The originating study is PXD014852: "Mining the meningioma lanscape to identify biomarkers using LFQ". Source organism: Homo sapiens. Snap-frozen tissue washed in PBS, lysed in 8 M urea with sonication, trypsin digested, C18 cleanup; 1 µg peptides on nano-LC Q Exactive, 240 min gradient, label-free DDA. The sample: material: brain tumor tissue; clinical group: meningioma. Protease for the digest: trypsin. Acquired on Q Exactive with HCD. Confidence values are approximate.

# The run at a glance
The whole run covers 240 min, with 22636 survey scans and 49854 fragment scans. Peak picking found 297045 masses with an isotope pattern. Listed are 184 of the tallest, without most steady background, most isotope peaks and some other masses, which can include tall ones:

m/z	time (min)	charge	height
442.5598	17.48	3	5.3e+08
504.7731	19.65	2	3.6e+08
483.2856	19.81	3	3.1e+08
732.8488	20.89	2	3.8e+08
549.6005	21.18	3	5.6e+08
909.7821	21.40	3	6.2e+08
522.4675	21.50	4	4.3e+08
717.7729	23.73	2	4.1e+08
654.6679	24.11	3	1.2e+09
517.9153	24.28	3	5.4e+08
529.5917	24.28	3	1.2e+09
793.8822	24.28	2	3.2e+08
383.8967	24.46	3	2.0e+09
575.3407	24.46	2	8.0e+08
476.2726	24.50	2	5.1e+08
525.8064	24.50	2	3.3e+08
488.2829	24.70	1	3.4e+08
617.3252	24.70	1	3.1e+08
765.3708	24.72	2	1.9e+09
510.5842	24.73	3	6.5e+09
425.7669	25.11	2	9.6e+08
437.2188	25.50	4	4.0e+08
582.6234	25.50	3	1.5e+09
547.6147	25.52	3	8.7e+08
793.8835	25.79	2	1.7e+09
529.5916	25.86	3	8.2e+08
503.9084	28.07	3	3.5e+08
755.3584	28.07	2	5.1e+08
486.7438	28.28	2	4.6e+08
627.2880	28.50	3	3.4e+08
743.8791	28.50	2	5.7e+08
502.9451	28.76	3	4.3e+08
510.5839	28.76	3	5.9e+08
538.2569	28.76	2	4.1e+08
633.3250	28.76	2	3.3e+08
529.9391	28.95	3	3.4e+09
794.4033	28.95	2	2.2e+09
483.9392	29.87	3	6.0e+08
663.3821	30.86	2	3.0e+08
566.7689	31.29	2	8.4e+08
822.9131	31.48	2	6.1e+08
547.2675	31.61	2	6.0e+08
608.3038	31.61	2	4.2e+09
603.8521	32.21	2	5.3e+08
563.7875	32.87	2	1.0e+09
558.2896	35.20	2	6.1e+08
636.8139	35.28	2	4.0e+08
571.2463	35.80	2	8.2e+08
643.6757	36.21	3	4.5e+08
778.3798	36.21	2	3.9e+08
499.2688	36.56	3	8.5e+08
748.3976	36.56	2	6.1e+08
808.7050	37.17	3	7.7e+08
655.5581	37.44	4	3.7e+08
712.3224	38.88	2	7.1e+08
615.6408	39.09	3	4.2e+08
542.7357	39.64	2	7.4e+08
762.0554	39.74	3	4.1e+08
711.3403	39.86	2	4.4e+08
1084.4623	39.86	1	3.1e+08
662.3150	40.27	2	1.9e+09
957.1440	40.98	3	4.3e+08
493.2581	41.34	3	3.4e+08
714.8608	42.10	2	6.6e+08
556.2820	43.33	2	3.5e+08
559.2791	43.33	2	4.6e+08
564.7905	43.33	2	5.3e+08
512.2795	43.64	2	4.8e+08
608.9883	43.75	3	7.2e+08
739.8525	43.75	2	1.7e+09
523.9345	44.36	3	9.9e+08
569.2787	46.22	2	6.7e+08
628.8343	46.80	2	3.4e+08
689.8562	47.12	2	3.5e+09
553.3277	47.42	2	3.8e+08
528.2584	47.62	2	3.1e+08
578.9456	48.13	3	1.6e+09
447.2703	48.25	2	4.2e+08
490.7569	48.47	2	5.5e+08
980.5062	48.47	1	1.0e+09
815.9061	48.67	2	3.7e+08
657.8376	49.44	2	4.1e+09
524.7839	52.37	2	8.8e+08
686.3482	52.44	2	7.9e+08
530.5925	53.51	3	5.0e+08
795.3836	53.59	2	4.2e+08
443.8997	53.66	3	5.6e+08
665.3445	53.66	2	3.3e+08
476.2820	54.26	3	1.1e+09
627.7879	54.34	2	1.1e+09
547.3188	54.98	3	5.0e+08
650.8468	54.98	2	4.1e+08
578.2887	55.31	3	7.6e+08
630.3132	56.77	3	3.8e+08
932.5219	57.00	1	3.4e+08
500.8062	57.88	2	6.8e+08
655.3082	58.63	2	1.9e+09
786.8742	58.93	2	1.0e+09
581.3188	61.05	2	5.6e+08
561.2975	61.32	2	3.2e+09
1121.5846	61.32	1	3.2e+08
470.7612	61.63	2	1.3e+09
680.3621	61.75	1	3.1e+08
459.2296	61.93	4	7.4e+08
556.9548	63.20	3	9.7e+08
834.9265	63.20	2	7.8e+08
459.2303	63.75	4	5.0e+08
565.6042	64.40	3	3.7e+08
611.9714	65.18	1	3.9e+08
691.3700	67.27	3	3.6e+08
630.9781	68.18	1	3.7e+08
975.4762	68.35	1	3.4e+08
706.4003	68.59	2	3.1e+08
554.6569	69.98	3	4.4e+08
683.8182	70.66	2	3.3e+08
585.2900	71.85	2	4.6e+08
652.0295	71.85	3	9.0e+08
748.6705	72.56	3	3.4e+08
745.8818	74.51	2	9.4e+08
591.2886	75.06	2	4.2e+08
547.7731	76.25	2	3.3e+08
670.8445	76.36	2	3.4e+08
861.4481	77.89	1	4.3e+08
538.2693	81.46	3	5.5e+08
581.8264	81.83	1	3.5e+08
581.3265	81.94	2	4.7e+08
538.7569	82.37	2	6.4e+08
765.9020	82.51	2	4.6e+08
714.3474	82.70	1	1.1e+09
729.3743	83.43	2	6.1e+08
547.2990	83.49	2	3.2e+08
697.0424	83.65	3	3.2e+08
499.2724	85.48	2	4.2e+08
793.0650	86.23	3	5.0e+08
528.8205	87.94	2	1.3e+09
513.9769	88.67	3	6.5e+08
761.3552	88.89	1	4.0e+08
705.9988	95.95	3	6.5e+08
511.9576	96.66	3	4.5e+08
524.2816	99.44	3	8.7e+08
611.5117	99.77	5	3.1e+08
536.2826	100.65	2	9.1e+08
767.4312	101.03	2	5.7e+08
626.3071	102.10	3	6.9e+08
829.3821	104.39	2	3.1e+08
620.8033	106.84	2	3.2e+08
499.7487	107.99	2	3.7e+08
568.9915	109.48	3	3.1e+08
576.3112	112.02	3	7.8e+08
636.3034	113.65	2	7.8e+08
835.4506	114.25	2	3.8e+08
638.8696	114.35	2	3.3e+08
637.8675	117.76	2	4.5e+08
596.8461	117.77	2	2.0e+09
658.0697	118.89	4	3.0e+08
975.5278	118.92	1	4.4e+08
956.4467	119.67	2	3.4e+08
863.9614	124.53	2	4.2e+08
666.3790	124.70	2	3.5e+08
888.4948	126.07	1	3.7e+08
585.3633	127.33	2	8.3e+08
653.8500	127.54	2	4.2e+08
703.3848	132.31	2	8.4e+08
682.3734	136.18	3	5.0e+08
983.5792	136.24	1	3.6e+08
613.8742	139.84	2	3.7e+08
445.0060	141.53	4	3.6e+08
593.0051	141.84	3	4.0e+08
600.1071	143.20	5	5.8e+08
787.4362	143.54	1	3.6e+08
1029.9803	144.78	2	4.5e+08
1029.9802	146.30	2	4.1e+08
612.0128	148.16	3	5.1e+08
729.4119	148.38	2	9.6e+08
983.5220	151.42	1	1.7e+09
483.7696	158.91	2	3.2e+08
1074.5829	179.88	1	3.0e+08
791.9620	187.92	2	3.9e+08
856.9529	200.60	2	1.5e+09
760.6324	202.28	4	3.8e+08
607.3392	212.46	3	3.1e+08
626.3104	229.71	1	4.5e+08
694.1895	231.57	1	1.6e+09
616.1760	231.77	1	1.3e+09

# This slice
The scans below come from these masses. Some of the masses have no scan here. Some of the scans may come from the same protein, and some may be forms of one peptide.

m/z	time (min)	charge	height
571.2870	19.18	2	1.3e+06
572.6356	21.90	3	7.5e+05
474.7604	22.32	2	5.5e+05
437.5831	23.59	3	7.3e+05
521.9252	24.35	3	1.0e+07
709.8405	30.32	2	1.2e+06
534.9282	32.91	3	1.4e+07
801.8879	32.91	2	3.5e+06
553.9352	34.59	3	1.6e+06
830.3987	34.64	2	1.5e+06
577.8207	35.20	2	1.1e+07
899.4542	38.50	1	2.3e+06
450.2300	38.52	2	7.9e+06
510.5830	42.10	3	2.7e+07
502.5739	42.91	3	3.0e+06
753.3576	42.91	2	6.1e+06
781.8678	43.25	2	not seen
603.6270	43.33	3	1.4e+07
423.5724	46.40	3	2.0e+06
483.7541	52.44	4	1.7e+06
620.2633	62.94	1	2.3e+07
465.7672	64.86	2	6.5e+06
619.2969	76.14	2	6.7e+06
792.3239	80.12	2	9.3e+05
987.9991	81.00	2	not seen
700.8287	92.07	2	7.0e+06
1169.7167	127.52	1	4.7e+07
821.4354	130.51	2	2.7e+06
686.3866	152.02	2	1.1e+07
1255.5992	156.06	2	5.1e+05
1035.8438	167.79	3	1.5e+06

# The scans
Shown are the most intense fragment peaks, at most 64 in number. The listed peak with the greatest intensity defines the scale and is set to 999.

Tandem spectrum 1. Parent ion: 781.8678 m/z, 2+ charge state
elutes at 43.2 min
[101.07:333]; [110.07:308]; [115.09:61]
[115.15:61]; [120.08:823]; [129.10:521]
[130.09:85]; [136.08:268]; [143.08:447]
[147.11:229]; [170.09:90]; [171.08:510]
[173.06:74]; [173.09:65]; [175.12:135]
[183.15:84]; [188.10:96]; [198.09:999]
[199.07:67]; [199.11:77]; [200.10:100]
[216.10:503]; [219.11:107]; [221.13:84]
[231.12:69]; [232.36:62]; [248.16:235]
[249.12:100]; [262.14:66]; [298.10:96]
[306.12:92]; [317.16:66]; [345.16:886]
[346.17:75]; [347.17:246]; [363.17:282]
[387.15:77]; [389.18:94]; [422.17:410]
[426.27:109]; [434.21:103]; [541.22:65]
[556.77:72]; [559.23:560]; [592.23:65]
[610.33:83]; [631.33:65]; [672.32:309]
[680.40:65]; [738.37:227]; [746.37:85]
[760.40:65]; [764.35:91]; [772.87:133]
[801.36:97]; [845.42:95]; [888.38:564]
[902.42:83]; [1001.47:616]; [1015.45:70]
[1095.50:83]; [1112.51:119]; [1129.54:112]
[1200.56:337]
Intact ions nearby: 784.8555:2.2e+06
Interpretation: (+57.02)-GTFAQLSELHC(+57.02)DK [0.70]
From: Hemoglobin subunit gamma-2 (HBG2, P69892) (or a close relative), if the peptide is right
Fragment assignments: 147.11 (y1) | 262.14 (y2) | 422.17 (y3) | 559.23 (y4) | 672.32 (y5) | 801.36 (y6) | 888.38 (y7) | 1001.47 (y8) | 1129.54 (y9) | 1200.56 (y10) | 216.10 (b2) | 363.17 (b3) | 434.21 (b4) | 129.10 (y1-H2O) | 130.09 (y1-NH3) | 541.22 (y4-H2O) | 1112.51 (y9-NH3) | 198.09 (b2-H2O) | 345.16 (b3-H2O) | 188.10 (a2) | 772.87 (p-H2O²⁺) | 200.10 (internal AQ) | 219.11 (internal FA) | 221.13 (internal TF-CO) | 249.12 (internal TF) | 298.10 (internal HC(+57.02)) | 347.17 (internal FAQ) | 101.07 (imm. Q) | 110.07 (imm. H) | 120.08 (imm. F)

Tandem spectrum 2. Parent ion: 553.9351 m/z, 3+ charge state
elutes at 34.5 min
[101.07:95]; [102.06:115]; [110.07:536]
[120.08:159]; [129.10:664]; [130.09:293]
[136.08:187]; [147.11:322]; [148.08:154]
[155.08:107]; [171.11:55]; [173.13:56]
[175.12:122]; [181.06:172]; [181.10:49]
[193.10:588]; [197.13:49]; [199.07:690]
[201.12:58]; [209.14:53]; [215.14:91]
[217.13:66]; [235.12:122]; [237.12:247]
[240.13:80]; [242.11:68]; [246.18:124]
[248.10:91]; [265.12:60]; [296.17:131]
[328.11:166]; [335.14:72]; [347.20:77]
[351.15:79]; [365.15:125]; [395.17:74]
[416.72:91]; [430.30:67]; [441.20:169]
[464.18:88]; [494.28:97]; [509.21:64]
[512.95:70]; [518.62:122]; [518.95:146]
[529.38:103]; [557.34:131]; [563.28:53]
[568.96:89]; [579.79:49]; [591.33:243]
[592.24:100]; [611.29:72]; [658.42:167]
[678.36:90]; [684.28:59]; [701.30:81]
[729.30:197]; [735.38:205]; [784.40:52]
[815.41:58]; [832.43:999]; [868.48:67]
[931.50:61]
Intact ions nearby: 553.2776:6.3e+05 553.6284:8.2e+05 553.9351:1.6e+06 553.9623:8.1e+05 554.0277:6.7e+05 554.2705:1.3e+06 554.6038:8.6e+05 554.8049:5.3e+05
Interpretation: (+57.02)-YNEQHVPGSPFTAR [0.70]
From: Filamin-A (FLNA, P21333), if the peptide is right
Fragment assignments: 175.12 (y1) | 347.20 (y3) | 494.28 (y4) | 591.33 (y5) | 296.17 (y5²⁺) | 678.36 (y6) | 735.38 (y7) | 832.43 (y8) | 416.72 (y8²⁺) | 931.50 (y9) | 335.14 (b2) | 464.18 (b3) | 592.24 (b4) | 729.30 (b5) | 365.15 (b5²⁺) | 815.41 (y8-NH3) | 193.10 (a1) | 701.30 (a5) | 155.08 (internal PG) | 197.13 (internal VP) | 242.11 (internal PGS) | 395.17 (internal EQH) | 509.21 (internal NEQH) | 101.07 (imm. Q) | 102.06 (imm. E) | 110.07 (imm. H) | 120.08 (imm. F) | 136.08 (imm. Y)

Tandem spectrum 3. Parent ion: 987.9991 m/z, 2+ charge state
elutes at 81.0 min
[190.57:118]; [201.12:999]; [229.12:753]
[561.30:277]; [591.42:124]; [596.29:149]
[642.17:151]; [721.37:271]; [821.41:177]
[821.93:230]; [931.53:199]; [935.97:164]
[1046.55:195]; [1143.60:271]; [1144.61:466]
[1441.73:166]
Interpretation: LSTSTMSLPKPTEPPM(+15.99)NK [0.55] / LSTSTM(+15.99)SLPKPTEPPMNK [0.05]
The peaks do not settle the modification site.
From: MAP7 domain-containing protein 2 (MAP7D2, Q96T17), if the peptide is right
Fragment assignments, assuming the first: 201.12 (b2) | 821.41 (b8) | 1046.55 (b10) | 1143.60 (b11)

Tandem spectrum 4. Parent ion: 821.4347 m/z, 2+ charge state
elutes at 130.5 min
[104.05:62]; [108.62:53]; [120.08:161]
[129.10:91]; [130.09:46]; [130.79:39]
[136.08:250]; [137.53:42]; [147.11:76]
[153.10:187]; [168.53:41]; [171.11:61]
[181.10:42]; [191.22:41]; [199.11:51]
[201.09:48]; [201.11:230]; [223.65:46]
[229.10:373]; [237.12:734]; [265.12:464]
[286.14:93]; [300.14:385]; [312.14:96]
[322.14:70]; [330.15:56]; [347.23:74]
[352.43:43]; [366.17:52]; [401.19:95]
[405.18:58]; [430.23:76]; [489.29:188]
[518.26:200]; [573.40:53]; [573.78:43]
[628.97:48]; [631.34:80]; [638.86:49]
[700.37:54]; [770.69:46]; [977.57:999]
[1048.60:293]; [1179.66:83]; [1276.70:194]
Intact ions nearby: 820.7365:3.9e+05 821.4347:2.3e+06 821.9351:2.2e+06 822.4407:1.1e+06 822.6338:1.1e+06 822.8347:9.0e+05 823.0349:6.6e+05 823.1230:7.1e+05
Interpretation: TYTPMAPGSYLISIK [0.99]
From: Filamin-A (FLNA, P21333)
Fragment assignments: 147.11 (y1) | 347.23 (y3) | 573.40 (y5) | 977.57 (y9) | 489.29 (y9²⁺) | 1048.60 (y10) | 1179.66 (y11) | 1276.70 (y12) | 638.86 (y12²⁺) | 265.12 (b2) | 366.17 (b3) | 129.10 (y1-H2O) | 130.09 (y1-NH3) | 237.12 (a2) | 171.11 (internal TP-CO) | 181.10 (internal TP-H2O) | 199.11 (internal TP) | 201.11 (internal PM-CO) | 229.10 (internal PM) | 300.14 (internal PMA) | 312.14 (internal TPM-H2O) | 330.15 (internal TPM) | 401.19 (internal TPMA) | 405.18 (internal PGSY) | 518.26 (internal PGSYL) | 631.34 (internal PGSYLI) | 104.05 (imm. M) | 136.08 (imm. Y)

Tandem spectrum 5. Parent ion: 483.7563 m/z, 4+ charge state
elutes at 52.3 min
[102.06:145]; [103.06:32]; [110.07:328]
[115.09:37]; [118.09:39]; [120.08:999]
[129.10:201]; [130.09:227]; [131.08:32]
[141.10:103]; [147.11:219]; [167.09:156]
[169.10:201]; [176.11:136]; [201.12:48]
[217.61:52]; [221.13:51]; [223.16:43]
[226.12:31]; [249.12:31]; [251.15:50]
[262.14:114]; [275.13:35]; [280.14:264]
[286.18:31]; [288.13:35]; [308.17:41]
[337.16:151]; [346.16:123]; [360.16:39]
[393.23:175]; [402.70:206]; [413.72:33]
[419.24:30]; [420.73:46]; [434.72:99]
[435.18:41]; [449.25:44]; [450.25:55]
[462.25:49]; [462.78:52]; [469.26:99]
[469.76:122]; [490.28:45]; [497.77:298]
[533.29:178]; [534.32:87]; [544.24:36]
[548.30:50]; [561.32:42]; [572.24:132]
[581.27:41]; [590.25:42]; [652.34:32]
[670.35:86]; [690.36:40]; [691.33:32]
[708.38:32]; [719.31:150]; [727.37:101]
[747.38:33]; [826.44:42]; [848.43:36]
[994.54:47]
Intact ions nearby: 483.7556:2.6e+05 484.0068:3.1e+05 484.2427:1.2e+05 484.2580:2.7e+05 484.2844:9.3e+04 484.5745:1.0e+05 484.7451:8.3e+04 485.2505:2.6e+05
Interpretation: LERAEAGVPAEFSIWTR [0.50]
From: Filamin-A (FLNA, P21333), if the peptide is right
Fragment assignments: 462.25 (y3) | 670.35 (b6) | 727.37 (b7) | 826.44 (b8) | 413.72 (b8²⁺) | 994.54 (b10) | 497.77 (b10²⁺) | 652.34 (b6-H2O) | 102.06 (imm. E) | 120.08 (imm. F)

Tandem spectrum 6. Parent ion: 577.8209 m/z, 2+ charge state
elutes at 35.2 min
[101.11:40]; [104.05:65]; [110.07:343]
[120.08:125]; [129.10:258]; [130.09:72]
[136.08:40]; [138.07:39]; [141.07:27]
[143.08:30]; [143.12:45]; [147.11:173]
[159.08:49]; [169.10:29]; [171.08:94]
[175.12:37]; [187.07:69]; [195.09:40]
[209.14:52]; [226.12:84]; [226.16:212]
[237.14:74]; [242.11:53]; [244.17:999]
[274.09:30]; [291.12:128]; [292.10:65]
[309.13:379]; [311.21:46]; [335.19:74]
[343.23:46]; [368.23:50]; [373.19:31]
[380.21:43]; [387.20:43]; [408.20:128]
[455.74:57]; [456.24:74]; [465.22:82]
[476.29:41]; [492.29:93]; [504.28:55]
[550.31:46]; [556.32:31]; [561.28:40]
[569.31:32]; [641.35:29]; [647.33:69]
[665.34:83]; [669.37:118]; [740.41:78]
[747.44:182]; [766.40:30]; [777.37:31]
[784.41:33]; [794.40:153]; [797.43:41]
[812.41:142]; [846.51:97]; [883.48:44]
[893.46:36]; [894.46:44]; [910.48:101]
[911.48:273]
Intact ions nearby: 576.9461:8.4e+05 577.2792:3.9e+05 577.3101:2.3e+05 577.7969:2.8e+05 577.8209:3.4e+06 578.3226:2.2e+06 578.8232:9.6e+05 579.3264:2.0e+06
Interpretation: NGHVGISFVPK [0.99]
From: Filamin-A (FLNA, P21333)
Fragment assignments: 147.11 (y1) | 244.17 (y2) | 343.23 (y3) | 747.44 (y7) | 846.51 (y8) | 492.29 (y9²⁺) | 309.13 (b3) | 408.20 (b4) | 465.22 (b5) | 665.34 (b7) | 812.41 (b8) | 911.48 (b9) | 456.24 (b9²⁺) | 129.10 (y1-H2O) | 130.09 (y1-NH3) | 226.16 (y2-H2O) | 291.12 (b3-H2O) | 292.10 (b3-NH3) | 561.28 (b6-NH3) | 647.33 (b7-H2O) | 794.40 (b8-H2O) | 893.46 (b9-H2O) | 894.46 (b9-NH3) | 380.21 (a4) | 784.41 (a8) | 883.48 (a9) | 569.31 (p-NH3²⁺) | 195.09 (internal GH) | 209.14 (internal HV-CO) | 237.14 (internal HV) | 101.11 (imm. K) | 110.07 (imm. H) | 120.08 (imm. F)

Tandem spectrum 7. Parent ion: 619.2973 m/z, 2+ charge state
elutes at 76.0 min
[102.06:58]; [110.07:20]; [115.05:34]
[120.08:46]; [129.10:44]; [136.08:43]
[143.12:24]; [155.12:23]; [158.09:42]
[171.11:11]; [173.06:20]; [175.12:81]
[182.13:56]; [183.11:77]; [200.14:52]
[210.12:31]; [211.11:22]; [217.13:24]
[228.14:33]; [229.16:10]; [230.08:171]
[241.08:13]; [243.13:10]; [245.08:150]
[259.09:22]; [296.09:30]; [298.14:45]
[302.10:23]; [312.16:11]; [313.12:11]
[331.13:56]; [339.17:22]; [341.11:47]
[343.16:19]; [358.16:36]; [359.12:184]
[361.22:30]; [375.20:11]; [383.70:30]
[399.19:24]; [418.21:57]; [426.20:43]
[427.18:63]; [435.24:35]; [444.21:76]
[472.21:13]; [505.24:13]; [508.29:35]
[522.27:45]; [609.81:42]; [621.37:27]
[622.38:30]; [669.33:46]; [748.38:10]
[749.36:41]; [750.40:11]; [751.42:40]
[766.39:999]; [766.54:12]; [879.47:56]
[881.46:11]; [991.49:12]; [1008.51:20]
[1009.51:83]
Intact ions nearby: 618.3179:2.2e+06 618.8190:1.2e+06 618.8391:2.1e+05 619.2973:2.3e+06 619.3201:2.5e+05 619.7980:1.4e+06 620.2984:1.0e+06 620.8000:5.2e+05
Interpretation: GGDEIPFSPYR [0.99]
From: Filamin-A (FLNA, P21333)
Fragment assignments: 175.12 (y1) | 435.24 (y3) | 522.27 (y4) | 669.33 (y5) | 766.39 (y6) | 383.70 (y6²⁺) | 879.47 (y7) | 1008.51 (y8) | 115.05 (b2) | 230.08 (b3) | 359.12 (b4) | 472.21 (b5) | 158.09 (y1-NH3) | 418.21 (y3-NH3) | 505.24 (y4-NH3) | 748.38 (y6-H2O) | 749.36 (y6-NH3) | 991.49 (y8-NH3) | 341.11 (b4-H2O) | 331.13 (a4) | 444.21 (a5) | 173.06 (internal GD) | 243.13 (internal EI) | 245.08 (internal DE) | 302.10 (internal GDE) | 358.16 (internal DEI) | 102.06 (imm. E) | 120.08 (imm. F) | 136.08 (imm. Y)

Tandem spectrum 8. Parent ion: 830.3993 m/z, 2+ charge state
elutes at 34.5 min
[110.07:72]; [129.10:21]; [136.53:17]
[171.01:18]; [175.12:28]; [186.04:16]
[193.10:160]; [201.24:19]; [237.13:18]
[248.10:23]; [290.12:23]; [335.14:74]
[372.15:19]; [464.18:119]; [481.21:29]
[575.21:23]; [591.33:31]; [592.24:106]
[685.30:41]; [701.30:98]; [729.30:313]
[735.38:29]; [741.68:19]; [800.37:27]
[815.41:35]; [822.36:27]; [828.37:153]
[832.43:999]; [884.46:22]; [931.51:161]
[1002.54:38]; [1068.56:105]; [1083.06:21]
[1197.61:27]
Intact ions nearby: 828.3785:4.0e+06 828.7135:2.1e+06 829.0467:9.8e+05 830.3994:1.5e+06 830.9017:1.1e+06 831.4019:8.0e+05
Interpretation: (+57.02)-YNEQHVPGSPFTAR [0.70]
From: Filamin-A (FLNA, P21333), if the peptide is right
Fragment assignments: 175.12 (y1) | 591.33 (y5) | 735.38 (y7) | 832.43 (y8) | 931.51 (y9) | 1068.56 (y10) | 335.14 (b2) | 464.18 (b3) | 592.24 (b4) | 729.30 (b5) | 828.37 (b6) | 815.41 (y8-NH3) | 575.21 (b4-NH3) | 193.10 (a1) | 701.30 (a5) | 800.37 (a6) | 237.13 (internal HV) | 372.15 (internal NEQ) | 110.07 (imm. H)

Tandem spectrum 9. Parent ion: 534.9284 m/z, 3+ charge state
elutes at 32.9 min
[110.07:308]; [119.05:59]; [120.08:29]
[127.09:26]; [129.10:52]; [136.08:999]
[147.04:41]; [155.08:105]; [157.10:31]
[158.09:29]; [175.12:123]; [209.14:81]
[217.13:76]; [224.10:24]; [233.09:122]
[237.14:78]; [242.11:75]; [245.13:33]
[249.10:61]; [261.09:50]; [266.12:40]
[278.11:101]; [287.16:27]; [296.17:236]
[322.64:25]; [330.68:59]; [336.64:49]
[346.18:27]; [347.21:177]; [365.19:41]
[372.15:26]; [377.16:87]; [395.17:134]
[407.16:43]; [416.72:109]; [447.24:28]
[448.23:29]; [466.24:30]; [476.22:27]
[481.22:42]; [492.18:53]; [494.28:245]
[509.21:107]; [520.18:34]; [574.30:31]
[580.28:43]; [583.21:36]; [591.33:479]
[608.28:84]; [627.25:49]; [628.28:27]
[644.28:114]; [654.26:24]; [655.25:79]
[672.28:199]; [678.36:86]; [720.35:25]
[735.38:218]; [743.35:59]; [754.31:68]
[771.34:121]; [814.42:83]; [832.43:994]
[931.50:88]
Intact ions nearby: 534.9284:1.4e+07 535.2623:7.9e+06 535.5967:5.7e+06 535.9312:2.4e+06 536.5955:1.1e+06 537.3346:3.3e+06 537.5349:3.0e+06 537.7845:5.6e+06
Interpretation: YNEQHVPGSPFTAR [0.99]
From: Filamin-A (FLNA, P21333)
Fragment assignments: 175.12 (y1) | 347.21 (y3) | 494.28 (y4) | 591.33 (y5) | 296.17 (y5²⁺) | 678.36 (y6) | 735.38 (y7) | 832.43 (y8) | 416.72 (y8²⁺) | 931.50 (y9) | 720.35 (y13²⁺) | 278.11 (b2) | 407.16 (b3) | 672.28 (b5) | 336.64 (b5²⁺) | 771.34 (b6) | 158.09 (y1-NH3) | 574.30 (y5-NH3) | 287.16 (y5-H2O²⁺) | 330.68 (y6-H2O²⁺) | 814.42 (y8-H2O) | 261.09 (b2-NH3) | 655.25 (b5-NH3) | 754.31 (b6-NH3) | 644.28 (a5) | 743.35 (a6) | 127.09 (internal PG-CO) | 155.08 (internal PG) | 209.14 (internal HV-CO) | 217.13 (internal PF-CO) | 224.10 (internal PGS-H2O) | 237.14 (internal HV) | 242.11 (internal PGS) | 245.13 (internal PF) | 266.12 (internal QH) | 346.18 (internal PFT) | 365.19 (internal QHV) | 372.15 (internal NEQ) | 377.16 (internal EQH-H2O) | 395.17 (internal EQH) | 509.21 (internal NEQH) | 110.07 (imm. H) | 120.08 (imm. F) | 136.08 (imm. Y)

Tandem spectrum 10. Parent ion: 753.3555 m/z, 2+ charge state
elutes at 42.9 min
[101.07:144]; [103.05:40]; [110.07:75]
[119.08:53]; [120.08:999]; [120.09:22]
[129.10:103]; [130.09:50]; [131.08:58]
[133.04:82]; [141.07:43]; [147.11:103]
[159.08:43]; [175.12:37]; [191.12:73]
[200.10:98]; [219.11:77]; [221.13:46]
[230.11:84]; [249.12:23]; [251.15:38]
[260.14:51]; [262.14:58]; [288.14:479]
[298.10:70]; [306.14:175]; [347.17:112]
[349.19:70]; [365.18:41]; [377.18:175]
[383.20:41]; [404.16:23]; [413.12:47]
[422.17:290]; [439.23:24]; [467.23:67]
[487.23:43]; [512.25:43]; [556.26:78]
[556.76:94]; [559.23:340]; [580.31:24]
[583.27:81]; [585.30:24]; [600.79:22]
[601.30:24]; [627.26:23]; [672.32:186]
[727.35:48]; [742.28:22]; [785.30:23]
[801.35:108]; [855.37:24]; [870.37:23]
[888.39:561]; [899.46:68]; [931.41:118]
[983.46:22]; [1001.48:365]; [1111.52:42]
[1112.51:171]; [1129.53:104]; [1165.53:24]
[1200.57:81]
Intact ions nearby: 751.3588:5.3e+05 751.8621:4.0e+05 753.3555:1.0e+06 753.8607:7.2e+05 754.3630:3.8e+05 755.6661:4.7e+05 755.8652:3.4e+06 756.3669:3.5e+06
Interpretation: GTFAQLSELHC(+57.02)DK [0.99]
From: Hemoglobin subunit gamma-2 (HBG2, P69892) (or a close relative)
Fragment assignments: 147.11 (y1) | 262.14 (y2) | 422.17 (y3) | 559.23 (y4) | 672.32 (y5) | 801.35 (y6) | 888.39 (y7) | 1001.48 (y8) | 1129.53 (y9) | 1200.57 (y10) | 600.79 (y10²⁺) | 159.08 (b2) | 306.14 (b3) | 377.18 (b4) | 129.10 (y1-H2O) | 130.09 (y1-NH3) | 404.16 (y3-H2O) | 870.37 (y7-H2O) | 983.46 (y8-H2O) | 1111.52 (y9-H2O) | 1112.51 (y9-NH3) | 556.26 (y9-H2O²⁺) | 556.76 (y9-NH3²⁺) | 141.07 (b2-H2O) | 288.14 (b3-H2O) | 487.23 (b5-H2O) | 601.30 (b6-NH3) | 131.08 (a2) | 349.19 (a4) | 191.12 (internal FA-CO) | 200.10 (internal AQ) | 219.11 (internal FA) | 221.13 (internal TF-CO) | 249.12 (internal TF) | 251.15 (internal LH) | 298.10 (internal HC(+57.02)) | 347.17 (internal FAQ) | 413.12 (internal HC(+57.02)D) | 467.23 (internal SELH) | 101.07 (imm. Q) | 110.07 (imm. H) | 120.08 (imm. F) | 133.04 (imm. C(cam))

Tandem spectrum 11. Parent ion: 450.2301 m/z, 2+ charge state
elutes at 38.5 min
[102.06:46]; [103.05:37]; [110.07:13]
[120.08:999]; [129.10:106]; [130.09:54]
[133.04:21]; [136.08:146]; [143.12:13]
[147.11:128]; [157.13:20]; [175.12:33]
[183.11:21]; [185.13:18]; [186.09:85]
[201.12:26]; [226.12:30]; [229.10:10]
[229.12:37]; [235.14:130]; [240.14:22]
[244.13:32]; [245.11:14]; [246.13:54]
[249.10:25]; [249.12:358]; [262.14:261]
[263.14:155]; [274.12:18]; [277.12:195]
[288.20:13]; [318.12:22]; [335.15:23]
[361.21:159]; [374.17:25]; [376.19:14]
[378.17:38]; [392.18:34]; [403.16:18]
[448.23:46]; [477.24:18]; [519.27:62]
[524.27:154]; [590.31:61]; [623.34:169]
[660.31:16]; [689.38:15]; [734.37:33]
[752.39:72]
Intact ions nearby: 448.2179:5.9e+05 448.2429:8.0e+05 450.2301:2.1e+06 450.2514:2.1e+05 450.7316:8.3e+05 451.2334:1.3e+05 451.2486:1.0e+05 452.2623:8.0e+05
Interpretation: FEVYVDK [0.99]
From: Filamin-A (FLNA, P21333)
Fragment assignments: 147.11 (y1) | 262.14 (y2) | 361.21 (y3) | 524.27 (y4) | 623.34 (y5) | 752.39 (y6) | 277.12 (b2) | 376.19 (b3) | 129.10 (y1-H2O) | 130.09 (y1-NH3) | 244.13 (y2-H2O) | 245.11 (y2-NH3) | 734.37 (y6-H2O) | 249.12 (a2) | 201.12 (internal EV-CO) | 229.12 (internal EV) | 235.14 (internal VY-CO) | 263.14 (internal VY) | 374.17 (internal EVY-H2O) | 378.17 (internal YVD) | 392.18 (internal EVY) | 477.24 (internal VYVD) | 102.06 (imm. E) | 120.08 (imm. F) | 136.08 (imm. Y)

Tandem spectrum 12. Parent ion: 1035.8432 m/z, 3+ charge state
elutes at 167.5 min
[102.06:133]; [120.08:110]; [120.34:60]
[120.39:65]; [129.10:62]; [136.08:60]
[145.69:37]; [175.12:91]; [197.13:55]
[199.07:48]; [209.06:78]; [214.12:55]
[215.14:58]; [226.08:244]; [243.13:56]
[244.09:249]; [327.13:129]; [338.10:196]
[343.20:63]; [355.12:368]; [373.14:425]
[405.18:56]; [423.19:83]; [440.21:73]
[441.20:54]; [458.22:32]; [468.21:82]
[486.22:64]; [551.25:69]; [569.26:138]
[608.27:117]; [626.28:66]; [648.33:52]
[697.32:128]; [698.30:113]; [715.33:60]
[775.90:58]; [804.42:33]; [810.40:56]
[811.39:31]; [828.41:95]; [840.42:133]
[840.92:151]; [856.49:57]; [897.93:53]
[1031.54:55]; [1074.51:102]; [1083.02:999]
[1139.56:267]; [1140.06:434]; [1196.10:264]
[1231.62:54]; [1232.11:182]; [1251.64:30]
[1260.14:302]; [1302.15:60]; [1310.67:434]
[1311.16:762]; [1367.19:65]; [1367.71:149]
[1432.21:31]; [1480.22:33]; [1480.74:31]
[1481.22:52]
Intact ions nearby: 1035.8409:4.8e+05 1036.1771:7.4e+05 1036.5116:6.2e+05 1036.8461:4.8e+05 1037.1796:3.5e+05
Interpretation: ENEITGALLPC(+57.02)LDESRFENLGVSSLGER [0.99]
From: Deoxynucleoside triphosphate triphosphohydrolase SAMHD1 (SAMHD1, Q9Y3Z3)
Fragment assignments: 175.12 (y1) | 648.33 (y6) | 804.42 (y8) | 1031.54 (y10) | 775.90 (y14²⁺) | 840.42 (y15²⁺) | 897.93 (y16²⁺) | 1083.02 (y19²⁺) | 1139.56 (y20²⁺) | 1196.10 (y21²⁺) | 1231.62 (y22²⁺) | 1260.14 (y23²⁺) | 1310.67 (y24²⁺) | 1367.19 (y25²⁺) | 244.09 (b2) | 373.14 (b3) | 486.22 (b4) | 715.33 (b7) | 828.41 (b8) | 1074.51 (y19-NH3²⁺) | 1302.15 (y24-NH3²⁺) | 1480.22 (y27-NH3²⁺) | 226.08 (b2-H2O) | 355.12 (b3-H2O) | 468.21 (b4-H2O) | 569.26 (b5-H2O) | 626.28 (b6-H2O) | 697.32 (b7-H2O) | 698.30 (b7-NH3) | 810.40 (b8-H2O) | 811.39 (b8-NH3) | 102.06 (a1) | 458.22 (a4) | 197.13 (internal IT-H2O) | 215.14 (internal IT) | 243.13 (internal EI) | 343.20 (internal ITGA) | 120.08 (imm. F) | 840.92 (y15²⁺ isotope) | 1140.06 (y20²⁺ isotope) | 1311.16 (y24²⁺ isotope)

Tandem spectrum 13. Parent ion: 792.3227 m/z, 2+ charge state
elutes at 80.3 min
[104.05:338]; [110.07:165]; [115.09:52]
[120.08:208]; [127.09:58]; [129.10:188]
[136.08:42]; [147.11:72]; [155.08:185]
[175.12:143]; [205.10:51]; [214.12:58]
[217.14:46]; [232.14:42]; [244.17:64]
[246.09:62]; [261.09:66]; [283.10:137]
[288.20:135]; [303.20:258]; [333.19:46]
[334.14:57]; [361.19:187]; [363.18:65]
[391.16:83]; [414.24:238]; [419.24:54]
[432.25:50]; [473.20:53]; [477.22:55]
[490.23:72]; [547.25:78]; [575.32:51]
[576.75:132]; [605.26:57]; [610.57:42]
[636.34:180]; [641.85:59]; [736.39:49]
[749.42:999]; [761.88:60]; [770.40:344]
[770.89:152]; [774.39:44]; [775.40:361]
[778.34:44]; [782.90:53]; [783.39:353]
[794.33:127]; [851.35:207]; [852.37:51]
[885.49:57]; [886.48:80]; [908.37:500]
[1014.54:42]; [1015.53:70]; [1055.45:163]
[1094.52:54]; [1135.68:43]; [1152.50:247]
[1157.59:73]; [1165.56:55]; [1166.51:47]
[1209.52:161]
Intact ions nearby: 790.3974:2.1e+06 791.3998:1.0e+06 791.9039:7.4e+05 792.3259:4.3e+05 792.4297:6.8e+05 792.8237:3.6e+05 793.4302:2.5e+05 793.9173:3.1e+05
Interpretation: GGMEGPFGGGMENMGR [0.99]
From: Heterogeneous nuclear ribonucleoprotein M (HNRNPM, P52272)
Fragment assignments: 175.12 (y1) | 232.14 (y2) | 363.18 (y3) | 477.22 (y4) | 794.33 (y7) | 851.35 (y8) | 908.37 (y9) | 1055.45 (y10) | 1152.50 (y11) | 576.75 (y11²⁺) | 1209.52 (y12) | 605.26 (y12²⁺) | 246.09 (b3) | 104.05 (imm. M) | 120.08 (imm. F)

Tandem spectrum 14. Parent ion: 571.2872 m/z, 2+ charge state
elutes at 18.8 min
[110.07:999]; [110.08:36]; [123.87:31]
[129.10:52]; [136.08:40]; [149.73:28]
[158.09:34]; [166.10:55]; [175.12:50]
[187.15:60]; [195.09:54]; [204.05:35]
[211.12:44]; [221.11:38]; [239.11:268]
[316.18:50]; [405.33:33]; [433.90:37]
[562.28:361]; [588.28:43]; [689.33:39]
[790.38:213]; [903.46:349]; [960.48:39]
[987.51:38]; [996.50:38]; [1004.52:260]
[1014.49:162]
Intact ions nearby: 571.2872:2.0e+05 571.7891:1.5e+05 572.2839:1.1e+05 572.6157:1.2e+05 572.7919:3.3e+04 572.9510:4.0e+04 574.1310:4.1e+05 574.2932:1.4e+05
Interpretation: HTITTSYYR [0.99]
From: Ras-related protein Rab-10 (RAB10, P61026)
Fragment assignments: 175.12 (y1) | 588.28 (y4) | 689.33 (y5) | 790.38 (y6) | 903.46 (y7) | 1004.52 (y8) | 239.11 (b2) | 158.09 (y1-NH3) | 221.11 (b2-H2O) | 211.12 (a2) | 562.28 (p-H2O²⁺) | 110.07 (imm. H) | 136.08 (imm. Y)

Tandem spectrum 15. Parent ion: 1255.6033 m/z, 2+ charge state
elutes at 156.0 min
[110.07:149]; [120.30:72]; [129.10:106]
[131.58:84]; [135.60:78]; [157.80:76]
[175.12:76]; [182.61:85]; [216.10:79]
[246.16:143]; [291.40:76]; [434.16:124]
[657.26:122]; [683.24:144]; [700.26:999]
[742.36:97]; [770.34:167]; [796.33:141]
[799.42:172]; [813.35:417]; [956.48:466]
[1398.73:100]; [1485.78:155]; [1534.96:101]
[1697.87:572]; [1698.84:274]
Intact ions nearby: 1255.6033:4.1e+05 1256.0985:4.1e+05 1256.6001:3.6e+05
Interpretation: (+43.01)-FNEEHIPDSPFVVPVASPSGDAR [0.40]
From: Filamin-A (FLNA, P21333), if the peptide is right
Fragment assignments: 175.12 (y1) | 246.16 (y2) | 956.48 (y10) | 1398.73 (y14) | 1485.78 (y15) | 1697.87 (y17) | 434.16 (b3) | 700.26 (b5) | 813.35 (b6) | 742.36 (y8-H2O) | 683.24 (b5-NH3) | 796.33 (b6-NH3) | 110.07 (imm. H)

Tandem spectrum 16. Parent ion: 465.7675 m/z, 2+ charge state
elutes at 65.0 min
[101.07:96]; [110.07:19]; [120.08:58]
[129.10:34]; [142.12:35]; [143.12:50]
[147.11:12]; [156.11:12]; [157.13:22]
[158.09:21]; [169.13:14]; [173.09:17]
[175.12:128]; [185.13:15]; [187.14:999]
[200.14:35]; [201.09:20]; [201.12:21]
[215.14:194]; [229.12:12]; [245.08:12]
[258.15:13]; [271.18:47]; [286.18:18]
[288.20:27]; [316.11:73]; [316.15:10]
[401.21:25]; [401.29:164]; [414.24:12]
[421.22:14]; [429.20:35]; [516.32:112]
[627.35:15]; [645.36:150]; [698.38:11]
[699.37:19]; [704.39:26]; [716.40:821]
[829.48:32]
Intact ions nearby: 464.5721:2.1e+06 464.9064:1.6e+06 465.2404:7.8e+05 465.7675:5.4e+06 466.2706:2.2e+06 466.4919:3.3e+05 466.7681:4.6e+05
Interpretation: TLAEDILR [0.99]
From: Ras-related protein Rab-10 (RAB10, P61026)
Fragment assignments: 175.12 (y1) | 288.20 (y2) | 401.29 (y3) | 516.32 (y4) | 645.36 (y5) | 716.40 (y6) | 829.48 (y7) | 215.14 (b2) | 286.18 (b3) | 158.09 (y1-NH3) | 271.18 (y2-NH3) | 627.35 (y5-H2O) | 698.38 (y6-H2O) | 699.37 (y6-NH3) | 187.14 (a2) | 157.13 (internal LA-CO) | 173.09 (internal AE-CO) | 185.13 (internal LA) | 201.09 (internal AE) | 201.12 (internal DI-CO) | 229.12 (internal DI) | 245.08 (internal ED) | 316.11 (internal AED) | 429.20 (internal LAED)

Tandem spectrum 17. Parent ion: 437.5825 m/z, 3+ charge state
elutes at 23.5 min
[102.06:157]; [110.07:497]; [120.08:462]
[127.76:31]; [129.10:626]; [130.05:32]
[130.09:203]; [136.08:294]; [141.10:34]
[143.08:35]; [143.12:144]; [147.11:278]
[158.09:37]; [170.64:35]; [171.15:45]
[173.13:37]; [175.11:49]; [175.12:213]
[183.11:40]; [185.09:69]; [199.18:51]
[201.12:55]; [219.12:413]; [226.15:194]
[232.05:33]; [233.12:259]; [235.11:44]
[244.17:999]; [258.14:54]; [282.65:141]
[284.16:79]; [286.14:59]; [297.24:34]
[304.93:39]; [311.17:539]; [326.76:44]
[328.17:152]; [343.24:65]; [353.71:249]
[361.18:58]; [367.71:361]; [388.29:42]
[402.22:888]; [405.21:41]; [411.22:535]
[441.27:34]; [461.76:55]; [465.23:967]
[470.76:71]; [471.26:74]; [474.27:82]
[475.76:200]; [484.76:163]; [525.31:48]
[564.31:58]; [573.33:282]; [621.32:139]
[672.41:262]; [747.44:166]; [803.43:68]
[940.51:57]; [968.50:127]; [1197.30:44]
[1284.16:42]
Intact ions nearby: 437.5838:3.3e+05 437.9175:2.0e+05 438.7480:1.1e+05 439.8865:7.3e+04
Relative to scan 6, this peptide measures about 156.10 Da heavier. The peaks in common include scan 6's y1, y2, y3 and y7. Shifted by that mass: scan 6's b3 to 465.23 (b4 here), b4 to 564.31 (b5 here), b5 to 621.32 (b6 here), b8 to 968.50 (b9 here).
Interpretation: RNGHVGISFVPK [0.99]
From: Filamin-A (FLNA, P21333)
Fragment assignments: 147.11 (y1) | 244.17 (y2) | 343.24 (y3) | 747.44 (y7) | 328.17 (b3) | 465.23 (b4) | 233.12 (b4²⁺) | 564.31 (b5) | 282.65 (b5²⁺) | 621.32 (b6) | 311.17 (b6²⁺) | 367.71 (b7²⁺) | 411.22 (b8²⁺) | 968.50 (b9) | 484.76 (b9²⁺) | 129.10 (y1-H2O) | 130.09 (y1-NH3) | 226.15 (y2-H2O) | 672.41 (y6-H2O) | 803.43 (b8-H2O) | 402.22 (b8-H2O²⁺) | 475.76 (b9-H2O²⁺) | 940.51 (a9) | 173.13 (internal IS-CO) | 183.11 (internal IS-H2O) | 201.12 (internal IS) | 235.11 (internal SF) | 258.14 (internal GIS) | 405.21 (internal GISF) | 110.07 (imm. H) | 120.08 (imm. F)

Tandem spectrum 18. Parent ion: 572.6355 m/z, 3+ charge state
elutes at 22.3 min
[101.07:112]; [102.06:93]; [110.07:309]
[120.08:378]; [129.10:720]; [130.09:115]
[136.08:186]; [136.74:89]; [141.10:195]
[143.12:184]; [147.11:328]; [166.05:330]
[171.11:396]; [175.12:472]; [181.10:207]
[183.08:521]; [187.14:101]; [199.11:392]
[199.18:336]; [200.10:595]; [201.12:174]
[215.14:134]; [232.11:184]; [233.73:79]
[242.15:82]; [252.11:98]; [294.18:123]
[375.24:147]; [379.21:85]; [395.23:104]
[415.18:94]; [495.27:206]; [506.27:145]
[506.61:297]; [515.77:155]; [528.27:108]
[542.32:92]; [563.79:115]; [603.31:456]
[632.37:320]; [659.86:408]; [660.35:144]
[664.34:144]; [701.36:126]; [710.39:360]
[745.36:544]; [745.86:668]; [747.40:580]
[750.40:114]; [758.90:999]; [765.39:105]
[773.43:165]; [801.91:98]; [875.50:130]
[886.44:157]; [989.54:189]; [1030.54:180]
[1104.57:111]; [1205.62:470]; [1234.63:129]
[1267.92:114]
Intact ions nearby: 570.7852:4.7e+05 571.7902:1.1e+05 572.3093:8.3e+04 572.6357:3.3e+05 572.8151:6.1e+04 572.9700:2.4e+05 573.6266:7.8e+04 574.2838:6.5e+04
Interpretation: AQPTITDNKDGTVTVR [0.99]
From: Filamin-A (FLNA, P21333)
Fragment assignments: 175.12 (y1) | 375.24 (y3) | 632.37 (y6) | 747.40 (y7) | 875.50 (y8) | 989.54 (y9) | 495.27 (y9²⁺) | 1104.57 (y10) | 1205.62 (y11) | 603.31 (y11²⁺) | 659.86 (y12²⁺) | 710.39 (y13²⁺) | 758.90 (y14²⁺) | 506.27 (y14³⁺) | 200.10 (b2) | 701.36 (y13-H2O²⁺) | 750.40 (y14-NH3²⁺) | 183.08 (b2-NH3) | 171.11 (internal PT-CO) | 181.10 (internal PT-H2O) | 187.14 (internal TI-CO) | 199.11 (internal PT) | 201.12 (internal TV) | 215.14 (internal TI) | 528.27 (internal PTITD) | 101.07 (imm. Q)

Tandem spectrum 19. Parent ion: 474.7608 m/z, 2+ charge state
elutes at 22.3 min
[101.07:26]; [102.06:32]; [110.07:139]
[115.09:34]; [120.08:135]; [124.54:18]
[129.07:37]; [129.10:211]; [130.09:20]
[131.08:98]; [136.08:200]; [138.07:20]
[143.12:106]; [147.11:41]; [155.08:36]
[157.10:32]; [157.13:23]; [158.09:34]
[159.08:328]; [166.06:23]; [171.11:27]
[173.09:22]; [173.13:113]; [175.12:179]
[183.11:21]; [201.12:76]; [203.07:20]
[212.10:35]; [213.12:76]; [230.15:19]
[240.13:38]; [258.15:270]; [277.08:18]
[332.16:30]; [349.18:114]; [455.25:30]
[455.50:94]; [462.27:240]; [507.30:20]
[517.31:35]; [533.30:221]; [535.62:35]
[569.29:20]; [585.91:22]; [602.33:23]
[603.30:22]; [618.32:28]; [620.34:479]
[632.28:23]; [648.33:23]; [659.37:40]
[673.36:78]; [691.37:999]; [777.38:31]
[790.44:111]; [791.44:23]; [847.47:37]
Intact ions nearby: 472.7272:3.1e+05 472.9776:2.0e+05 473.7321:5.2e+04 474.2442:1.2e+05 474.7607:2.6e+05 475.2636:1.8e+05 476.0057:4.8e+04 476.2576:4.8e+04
Interpretation: TGVASALSSR [0.99]
From: Hemoglobin subunit gamma-2 (HBG2, P69892) (or a close relative)
Fragment assignments: 175.12 (y1) | 349.18 (y3) | 462.27 (y4) | 533.30 (y5) | 620.34 (y6) | 691.37 (y7) | 790.44 (y8) | 847.47 (y9) | 159.08 (b2) | 258.15 (b3) | 158.09 (y1-NH3) | 332.16 (y3-NH3) | 602.33 (y6-H2O) | 603.30 (y6-NH3) | 673.36 (y7-H2O) | 240.13 (b3-H2O) | 131.08 (a2) | 230.15 (a3) | 129.10 (internal GV-CO) | 143.12 (internal VA-CO) | 157.10 (internal GV) | 171.11 (internal VA) | 173.13 (internal LS-CO) | 183.11 (internal LS-H2O) | 201.12 (internal LS)

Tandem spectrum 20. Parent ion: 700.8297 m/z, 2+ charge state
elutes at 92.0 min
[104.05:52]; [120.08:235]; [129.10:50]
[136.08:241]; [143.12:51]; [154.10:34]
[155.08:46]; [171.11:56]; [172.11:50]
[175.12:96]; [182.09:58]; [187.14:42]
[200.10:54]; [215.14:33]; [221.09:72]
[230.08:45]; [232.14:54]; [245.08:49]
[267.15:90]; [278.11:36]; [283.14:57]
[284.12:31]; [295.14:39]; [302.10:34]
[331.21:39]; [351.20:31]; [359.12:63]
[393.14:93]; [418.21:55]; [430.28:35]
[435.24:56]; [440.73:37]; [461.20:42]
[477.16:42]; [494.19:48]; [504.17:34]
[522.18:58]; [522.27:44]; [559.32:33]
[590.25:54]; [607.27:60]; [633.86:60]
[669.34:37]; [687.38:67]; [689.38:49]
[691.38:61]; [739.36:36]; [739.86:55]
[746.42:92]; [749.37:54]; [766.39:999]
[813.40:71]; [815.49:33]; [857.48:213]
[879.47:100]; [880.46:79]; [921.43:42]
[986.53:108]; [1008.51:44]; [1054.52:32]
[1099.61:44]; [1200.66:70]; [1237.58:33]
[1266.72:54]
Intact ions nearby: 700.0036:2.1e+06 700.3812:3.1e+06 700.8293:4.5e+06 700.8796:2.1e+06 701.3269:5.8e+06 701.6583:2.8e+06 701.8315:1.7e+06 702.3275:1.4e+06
Against scan 7, the neutral mass is about 163.06 Da heavier. Shared peaks include scan 7's y1, y3, y4, y5, y6, y7 and y8. Shifted by that mass: that scan's b2 to 278.11 (b3 here), b3 to 393.14 (b4 here), b4 to 522.18 (b5 here).
Interpretation: YGGDEIPFSPYR [0.99]
From: Filamin-A (FLNA, P21333)
Fragment assignments: 175.12 (y1) | 435.24 (y3) | 522.27 (y4) | 669.34 (y5) | 766.39 (y6) | 879.47 (y7) | 1008.51 (y8) | 1237.58 (y11) | 221.09 (b2) | 278.11 (b3) | 393.14 (b4) | 522.18 (b5) | 418.21 (y3-NH3) | 749.37 (y6-NH3) | 504.17 (b5-H2O) | 494.19 (a5) | 230.08 (internal GGD) | 245.08 (internal DE) | 302.10 (internal GDE) | 359.12 (internal GGDE) | 120.08 (imm. F) | 136.08 (imm. Y)

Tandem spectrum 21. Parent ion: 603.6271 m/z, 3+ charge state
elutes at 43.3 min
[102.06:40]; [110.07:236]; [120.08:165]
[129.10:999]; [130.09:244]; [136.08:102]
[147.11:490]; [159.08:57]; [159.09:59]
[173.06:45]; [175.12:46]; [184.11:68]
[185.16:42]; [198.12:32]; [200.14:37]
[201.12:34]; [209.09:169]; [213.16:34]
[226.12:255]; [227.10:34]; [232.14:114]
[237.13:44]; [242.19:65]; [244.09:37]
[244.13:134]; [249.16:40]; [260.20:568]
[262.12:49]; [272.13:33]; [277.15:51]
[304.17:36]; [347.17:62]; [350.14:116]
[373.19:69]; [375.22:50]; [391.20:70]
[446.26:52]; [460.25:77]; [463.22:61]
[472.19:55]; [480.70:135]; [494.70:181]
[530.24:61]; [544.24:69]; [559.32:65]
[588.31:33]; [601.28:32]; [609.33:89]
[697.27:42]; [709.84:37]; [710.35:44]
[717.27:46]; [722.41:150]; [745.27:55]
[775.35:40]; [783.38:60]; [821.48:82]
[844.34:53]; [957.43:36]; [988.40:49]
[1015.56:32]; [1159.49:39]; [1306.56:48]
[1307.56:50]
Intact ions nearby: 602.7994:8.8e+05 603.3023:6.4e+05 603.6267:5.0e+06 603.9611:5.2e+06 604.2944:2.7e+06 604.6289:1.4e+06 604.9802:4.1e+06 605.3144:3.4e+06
Interpretation: DKFNEC(+57.02)GHVLYADIK [0.99]
From: Heterogeneous nuclear ribonucleoprotein M (HNRNPM, P52272)
Fragment assignments: 147.11 (y1) | 260.20 (y2) | 375.22 (y3) | 446.26 (y4) | 609.33 (y5) | 722.41 (y6) | 821.48 (y7) | 1015.56 (y9) | 709.84 (y12²⁺) | 783.38 (y13²⁺) | 244.13 (b2) | 391.20 (b3) | 988.40 (b8) | 494.70 (b8²⁺) | 544.24 (b9²⁺) | 775.35 (b13²⁺) | 129.10 (y1-H2O) | 130.09 (y1-NH3) | 242.19 (y2-H2O) | 226.12 (b2-H2O) | 227.10 (b2-NH3) | 373.19 (b3-H2O) | 185.16 (internal VL-CO) | 213.16 (internal VL) | 237.13 (internal HV) | 244.09 (internal NE) | 249.16 (internal LY-CO) | 262.12 (internal FN) | 277.15 (internal LY) | 350.14 (internal YAD) | 463.22 (internal LYAD) | 102.06 (imm. E) | 110.07 (imm. H) | 120.08 (imm. F) | 136.08 (imm. Y) | 710.35 (y12²⁺ isotope)

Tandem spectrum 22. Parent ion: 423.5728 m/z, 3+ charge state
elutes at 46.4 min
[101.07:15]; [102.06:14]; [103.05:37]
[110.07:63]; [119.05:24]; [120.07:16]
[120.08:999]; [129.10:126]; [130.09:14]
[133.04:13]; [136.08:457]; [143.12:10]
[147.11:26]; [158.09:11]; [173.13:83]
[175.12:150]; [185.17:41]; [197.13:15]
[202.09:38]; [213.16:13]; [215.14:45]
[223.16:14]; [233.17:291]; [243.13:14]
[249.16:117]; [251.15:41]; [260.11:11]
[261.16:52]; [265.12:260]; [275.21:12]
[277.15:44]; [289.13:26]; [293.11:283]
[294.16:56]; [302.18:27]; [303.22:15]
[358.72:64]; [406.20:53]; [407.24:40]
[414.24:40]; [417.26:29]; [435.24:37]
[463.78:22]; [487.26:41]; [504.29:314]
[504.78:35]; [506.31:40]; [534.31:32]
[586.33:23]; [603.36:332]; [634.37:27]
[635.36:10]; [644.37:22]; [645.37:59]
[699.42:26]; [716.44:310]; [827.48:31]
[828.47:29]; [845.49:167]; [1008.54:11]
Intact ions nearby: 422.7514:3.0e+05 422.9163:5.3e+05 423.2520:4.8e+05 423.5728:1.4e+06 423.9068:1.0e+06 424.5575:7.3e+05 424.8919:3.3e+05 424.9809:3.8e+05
Interpretation: FLYEIVSNKR [0.99]
From: Deoxynucleoside triphosphate triphosphohydrolase SAMHD1 (SAMHD1, Q9Y3Z3)
Fragment assignments: 175.12 (y1) | 303.22 (y2) | 417.26 (y3) | 504.29 (y4) | 603.36 (y5) | 302.18 (y5²⁺) | 716.44 (y6) | 358.72 (y6²⁺) | 845.49 (y7) | 1008.54 (y8) | 504.78 (y8²⁺) | 261.16 (b2) | 158.09 (y1-NH3) | 487.26 (y4-NH3) | 586.33 (y5-NH3) | 699.42 (y6-NH3) | 827.48 (y7-H2O) | 828.47 (y7-NH3) | 414.24 (y7-H2O²⁺) | 233.17 (a2) | 185.17 (internal IV-CO) | 213.16 (internal IV) | 215.14 (internal EI-CO) | 243.13 (internal EI) | 249.16 (internal LY-CO) | 265.12 (internal YE-CO) | 277.15 (internal LY) | 293.11 (internal YE) | 406.20 (internal LYE) | 102.06 (imm. E) | 120.08 (imm. F) | 136.08 (imm. Y)

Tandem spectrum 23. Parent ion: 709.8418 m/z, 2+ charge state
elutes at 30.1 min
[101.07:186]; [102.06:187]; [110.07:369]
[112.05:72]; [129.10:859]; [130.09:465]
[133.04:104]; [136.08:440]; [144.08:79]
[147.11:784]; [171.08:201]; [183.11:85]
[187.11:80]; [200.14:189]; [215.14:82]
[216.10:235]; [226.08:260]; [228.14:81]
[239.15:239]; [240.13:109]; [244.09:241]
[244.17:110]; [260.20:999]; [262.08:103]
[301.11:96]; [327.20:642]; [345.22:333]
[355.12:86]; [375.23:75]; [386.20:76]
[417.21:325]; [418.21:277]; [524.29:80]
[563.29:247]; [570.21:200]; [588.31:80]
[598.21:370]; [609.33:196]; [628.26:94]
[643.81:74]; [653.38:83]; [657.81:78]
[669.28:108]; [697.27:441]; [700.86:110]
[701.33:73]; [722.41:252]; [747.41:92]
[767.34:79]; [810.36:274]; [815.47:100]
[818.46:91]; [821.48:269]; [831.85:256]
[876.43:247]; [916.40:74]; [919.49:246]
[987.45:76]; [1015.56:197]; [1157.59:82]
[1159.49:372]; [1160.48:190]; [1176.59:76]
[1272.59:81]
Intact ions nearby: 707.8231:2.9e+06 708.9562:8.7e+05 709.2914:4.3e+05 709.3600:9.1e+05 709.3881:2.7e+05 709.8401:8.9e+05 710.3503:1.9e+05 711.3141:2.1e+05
Against scan 21, the neutral mass is about 390.19 Da lighter. Recurring here: scan 21's y1, y2, y3, y5, y6, y7 and y9. Moved by the same mass: that scan's b8 to 598.21 (b5 here).
Interpretation: NEC(+57.02)GHVLYADIK [0.99]
From: Heterogeneous nuclear ribonucleoprotein M (HNRNPM, P52272)
Fragment assignments: 147.11 (y1) | 260.20 (y2) | 375.23 (y3) | 609.33 (y5) | 722.41 (y6) | 821.48 (y7) | 1015.56 (y9) | 588.31 (y10²⁺) | 244.09 (b2) | 598.21 (b5) | 697.27 (b6) | 810.36 (b7) | 1159.49 (b10) | 1272.59 (b11) | 129.10 (y1-H2O) | 130.09 (y1-NH3) | 1157.59 (y10-H2O) | 643.81 (y11-H2O²⁺) | 226.08 (b2-H2O) | 216.10 (a2) | 570.21 (a5) | 669.28 (a6) | 701.33 (p-NH3²⁺) | 355.12 (internal C(+57.02)GH) | 102.06 (imm. E) | 110.07 (imm. H) | 133.04 (imm. C(cam)) | 136.08 (imm. Y)

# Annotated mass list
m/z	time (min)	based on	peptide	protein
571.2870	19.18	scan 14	HTITTSYYR	RAB10
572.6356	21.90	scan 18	AQPTITDNKDGTVTVR	FLNA
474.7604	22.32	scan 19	TGVASALSSR	HBG2 (or a close relative)
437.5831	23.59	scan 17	RNGHVGISFVPK	FLNA
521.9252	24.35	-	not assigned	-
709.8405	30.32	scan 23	NEC(+57.02)GHVLYADIK	HNRNPM
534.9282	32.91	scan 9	YNEQHVPGSPFTAR	FLNA
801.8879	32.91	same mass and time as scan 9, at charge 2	YNEQHVPGSPFTAR	FLNA
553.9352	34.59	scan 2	(+57.02)-YNEQHVPGSPFTAR (uncertain)	FLNA, if the peptide is right
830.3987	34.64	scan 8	(+57.02)-YNEQHVPGSPFTAR (uncertain)	FLNA, if the peptide is right
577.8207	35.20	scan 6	NGHVGISFVPK	FLNA
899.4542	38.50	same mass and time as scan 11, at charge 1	FEVYVDK	FLNA
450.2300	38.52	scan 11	FEVYVDK	FLNA
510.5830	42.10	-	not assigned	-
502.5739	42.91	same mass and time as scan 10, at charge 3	GTFAQLSELHC(+57.02)DK	HBG2 (or a close relative)
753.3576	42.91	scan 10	GTFAQLSELHC(+57.02)DK	HBG2 (or a close relative)
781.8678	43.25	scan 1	(+57.02)-GTFAQLSELHC(+57.02)DK (uncertain)	HBG2 (or a close relative), if the peptide is right
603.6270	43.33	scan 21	DKFNEC(+57.02)GHVLYADIK	HNRNPM
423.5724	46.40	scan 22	FLYEIVSNKR	SAMHD1
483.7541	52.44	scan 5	LERAEAGVPAEFSIWTR (uncertain)	FLNA, if the peptide is right
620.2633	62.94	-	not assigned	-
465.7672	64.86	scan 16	TLAEDILR	RAB10
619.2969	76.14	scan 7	GGDEIPFSPYR	FLNA
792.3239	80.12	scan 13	GGMEGPFGGGMENMGR	HNRNPM
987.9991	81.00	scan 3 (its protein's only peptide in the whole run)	LSTSTMSLPKPTEPPM(+15.99)NK (uncertain)	MAP7D2, if the peptide is right (rests on one peptide)
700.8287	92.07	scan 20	YGGDEIPFSPYR	FLNA
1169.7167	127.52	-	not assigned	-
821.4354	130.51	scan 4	TYTPMAPGSYLISIK	FLNA
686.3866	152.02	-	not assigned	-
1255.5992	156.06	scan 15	(+43.01)-FNEEHIPDSPFVVPVASPSGDAR (only a guess)	FLNA, if the peptide is right
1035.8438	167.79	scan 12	ENEITGALLPC(+57.02)LDESRFENLGVSSLGER	SAMHD1

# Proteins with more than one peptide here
- Scans 4, 6, 7, 9, 11, 17, 18 and 20: 8 peptides of Filamin-A (FLNA, P21333). These scans cover residues 370-376, 1622-1633, 1816-1831, 1938-1951, 2003-2014 and 2486-2500 of its 2647 residues. Scans 2, 5, 8 and 15 may belong here too.
- Scans 10 and 19: 2 peptides of Hemoglobin subunit gamma-2 (HBG2, P69892). These scans cover residues 84-96 and 136-145 of its 147 residues. 1 of the peptides could also come from a close relative. Scan 1 may belong here too.
- Scans 12 and 22: 2 peptides of Deoxynucleoside triphosphate triphosphohydrolase SAMHD1 (SAMHD1, Q9Y3Z3). These scans cover residues 70-97 and 296-305 of its 626 residues.
- Scans 13, 21 and 23: 3 peptides of Heterogeneous nuclear ribonucleoprotein M (HNRNPM, P52272). These scans cover residues 347-362 and 671-685 of its 730 residues.
- Scans 14 and 16: 2 peptides of Ras-related protein Rab-10 (RAB10, P61026). These scans cover residues 72-80 and 165-172 of its 200 residues.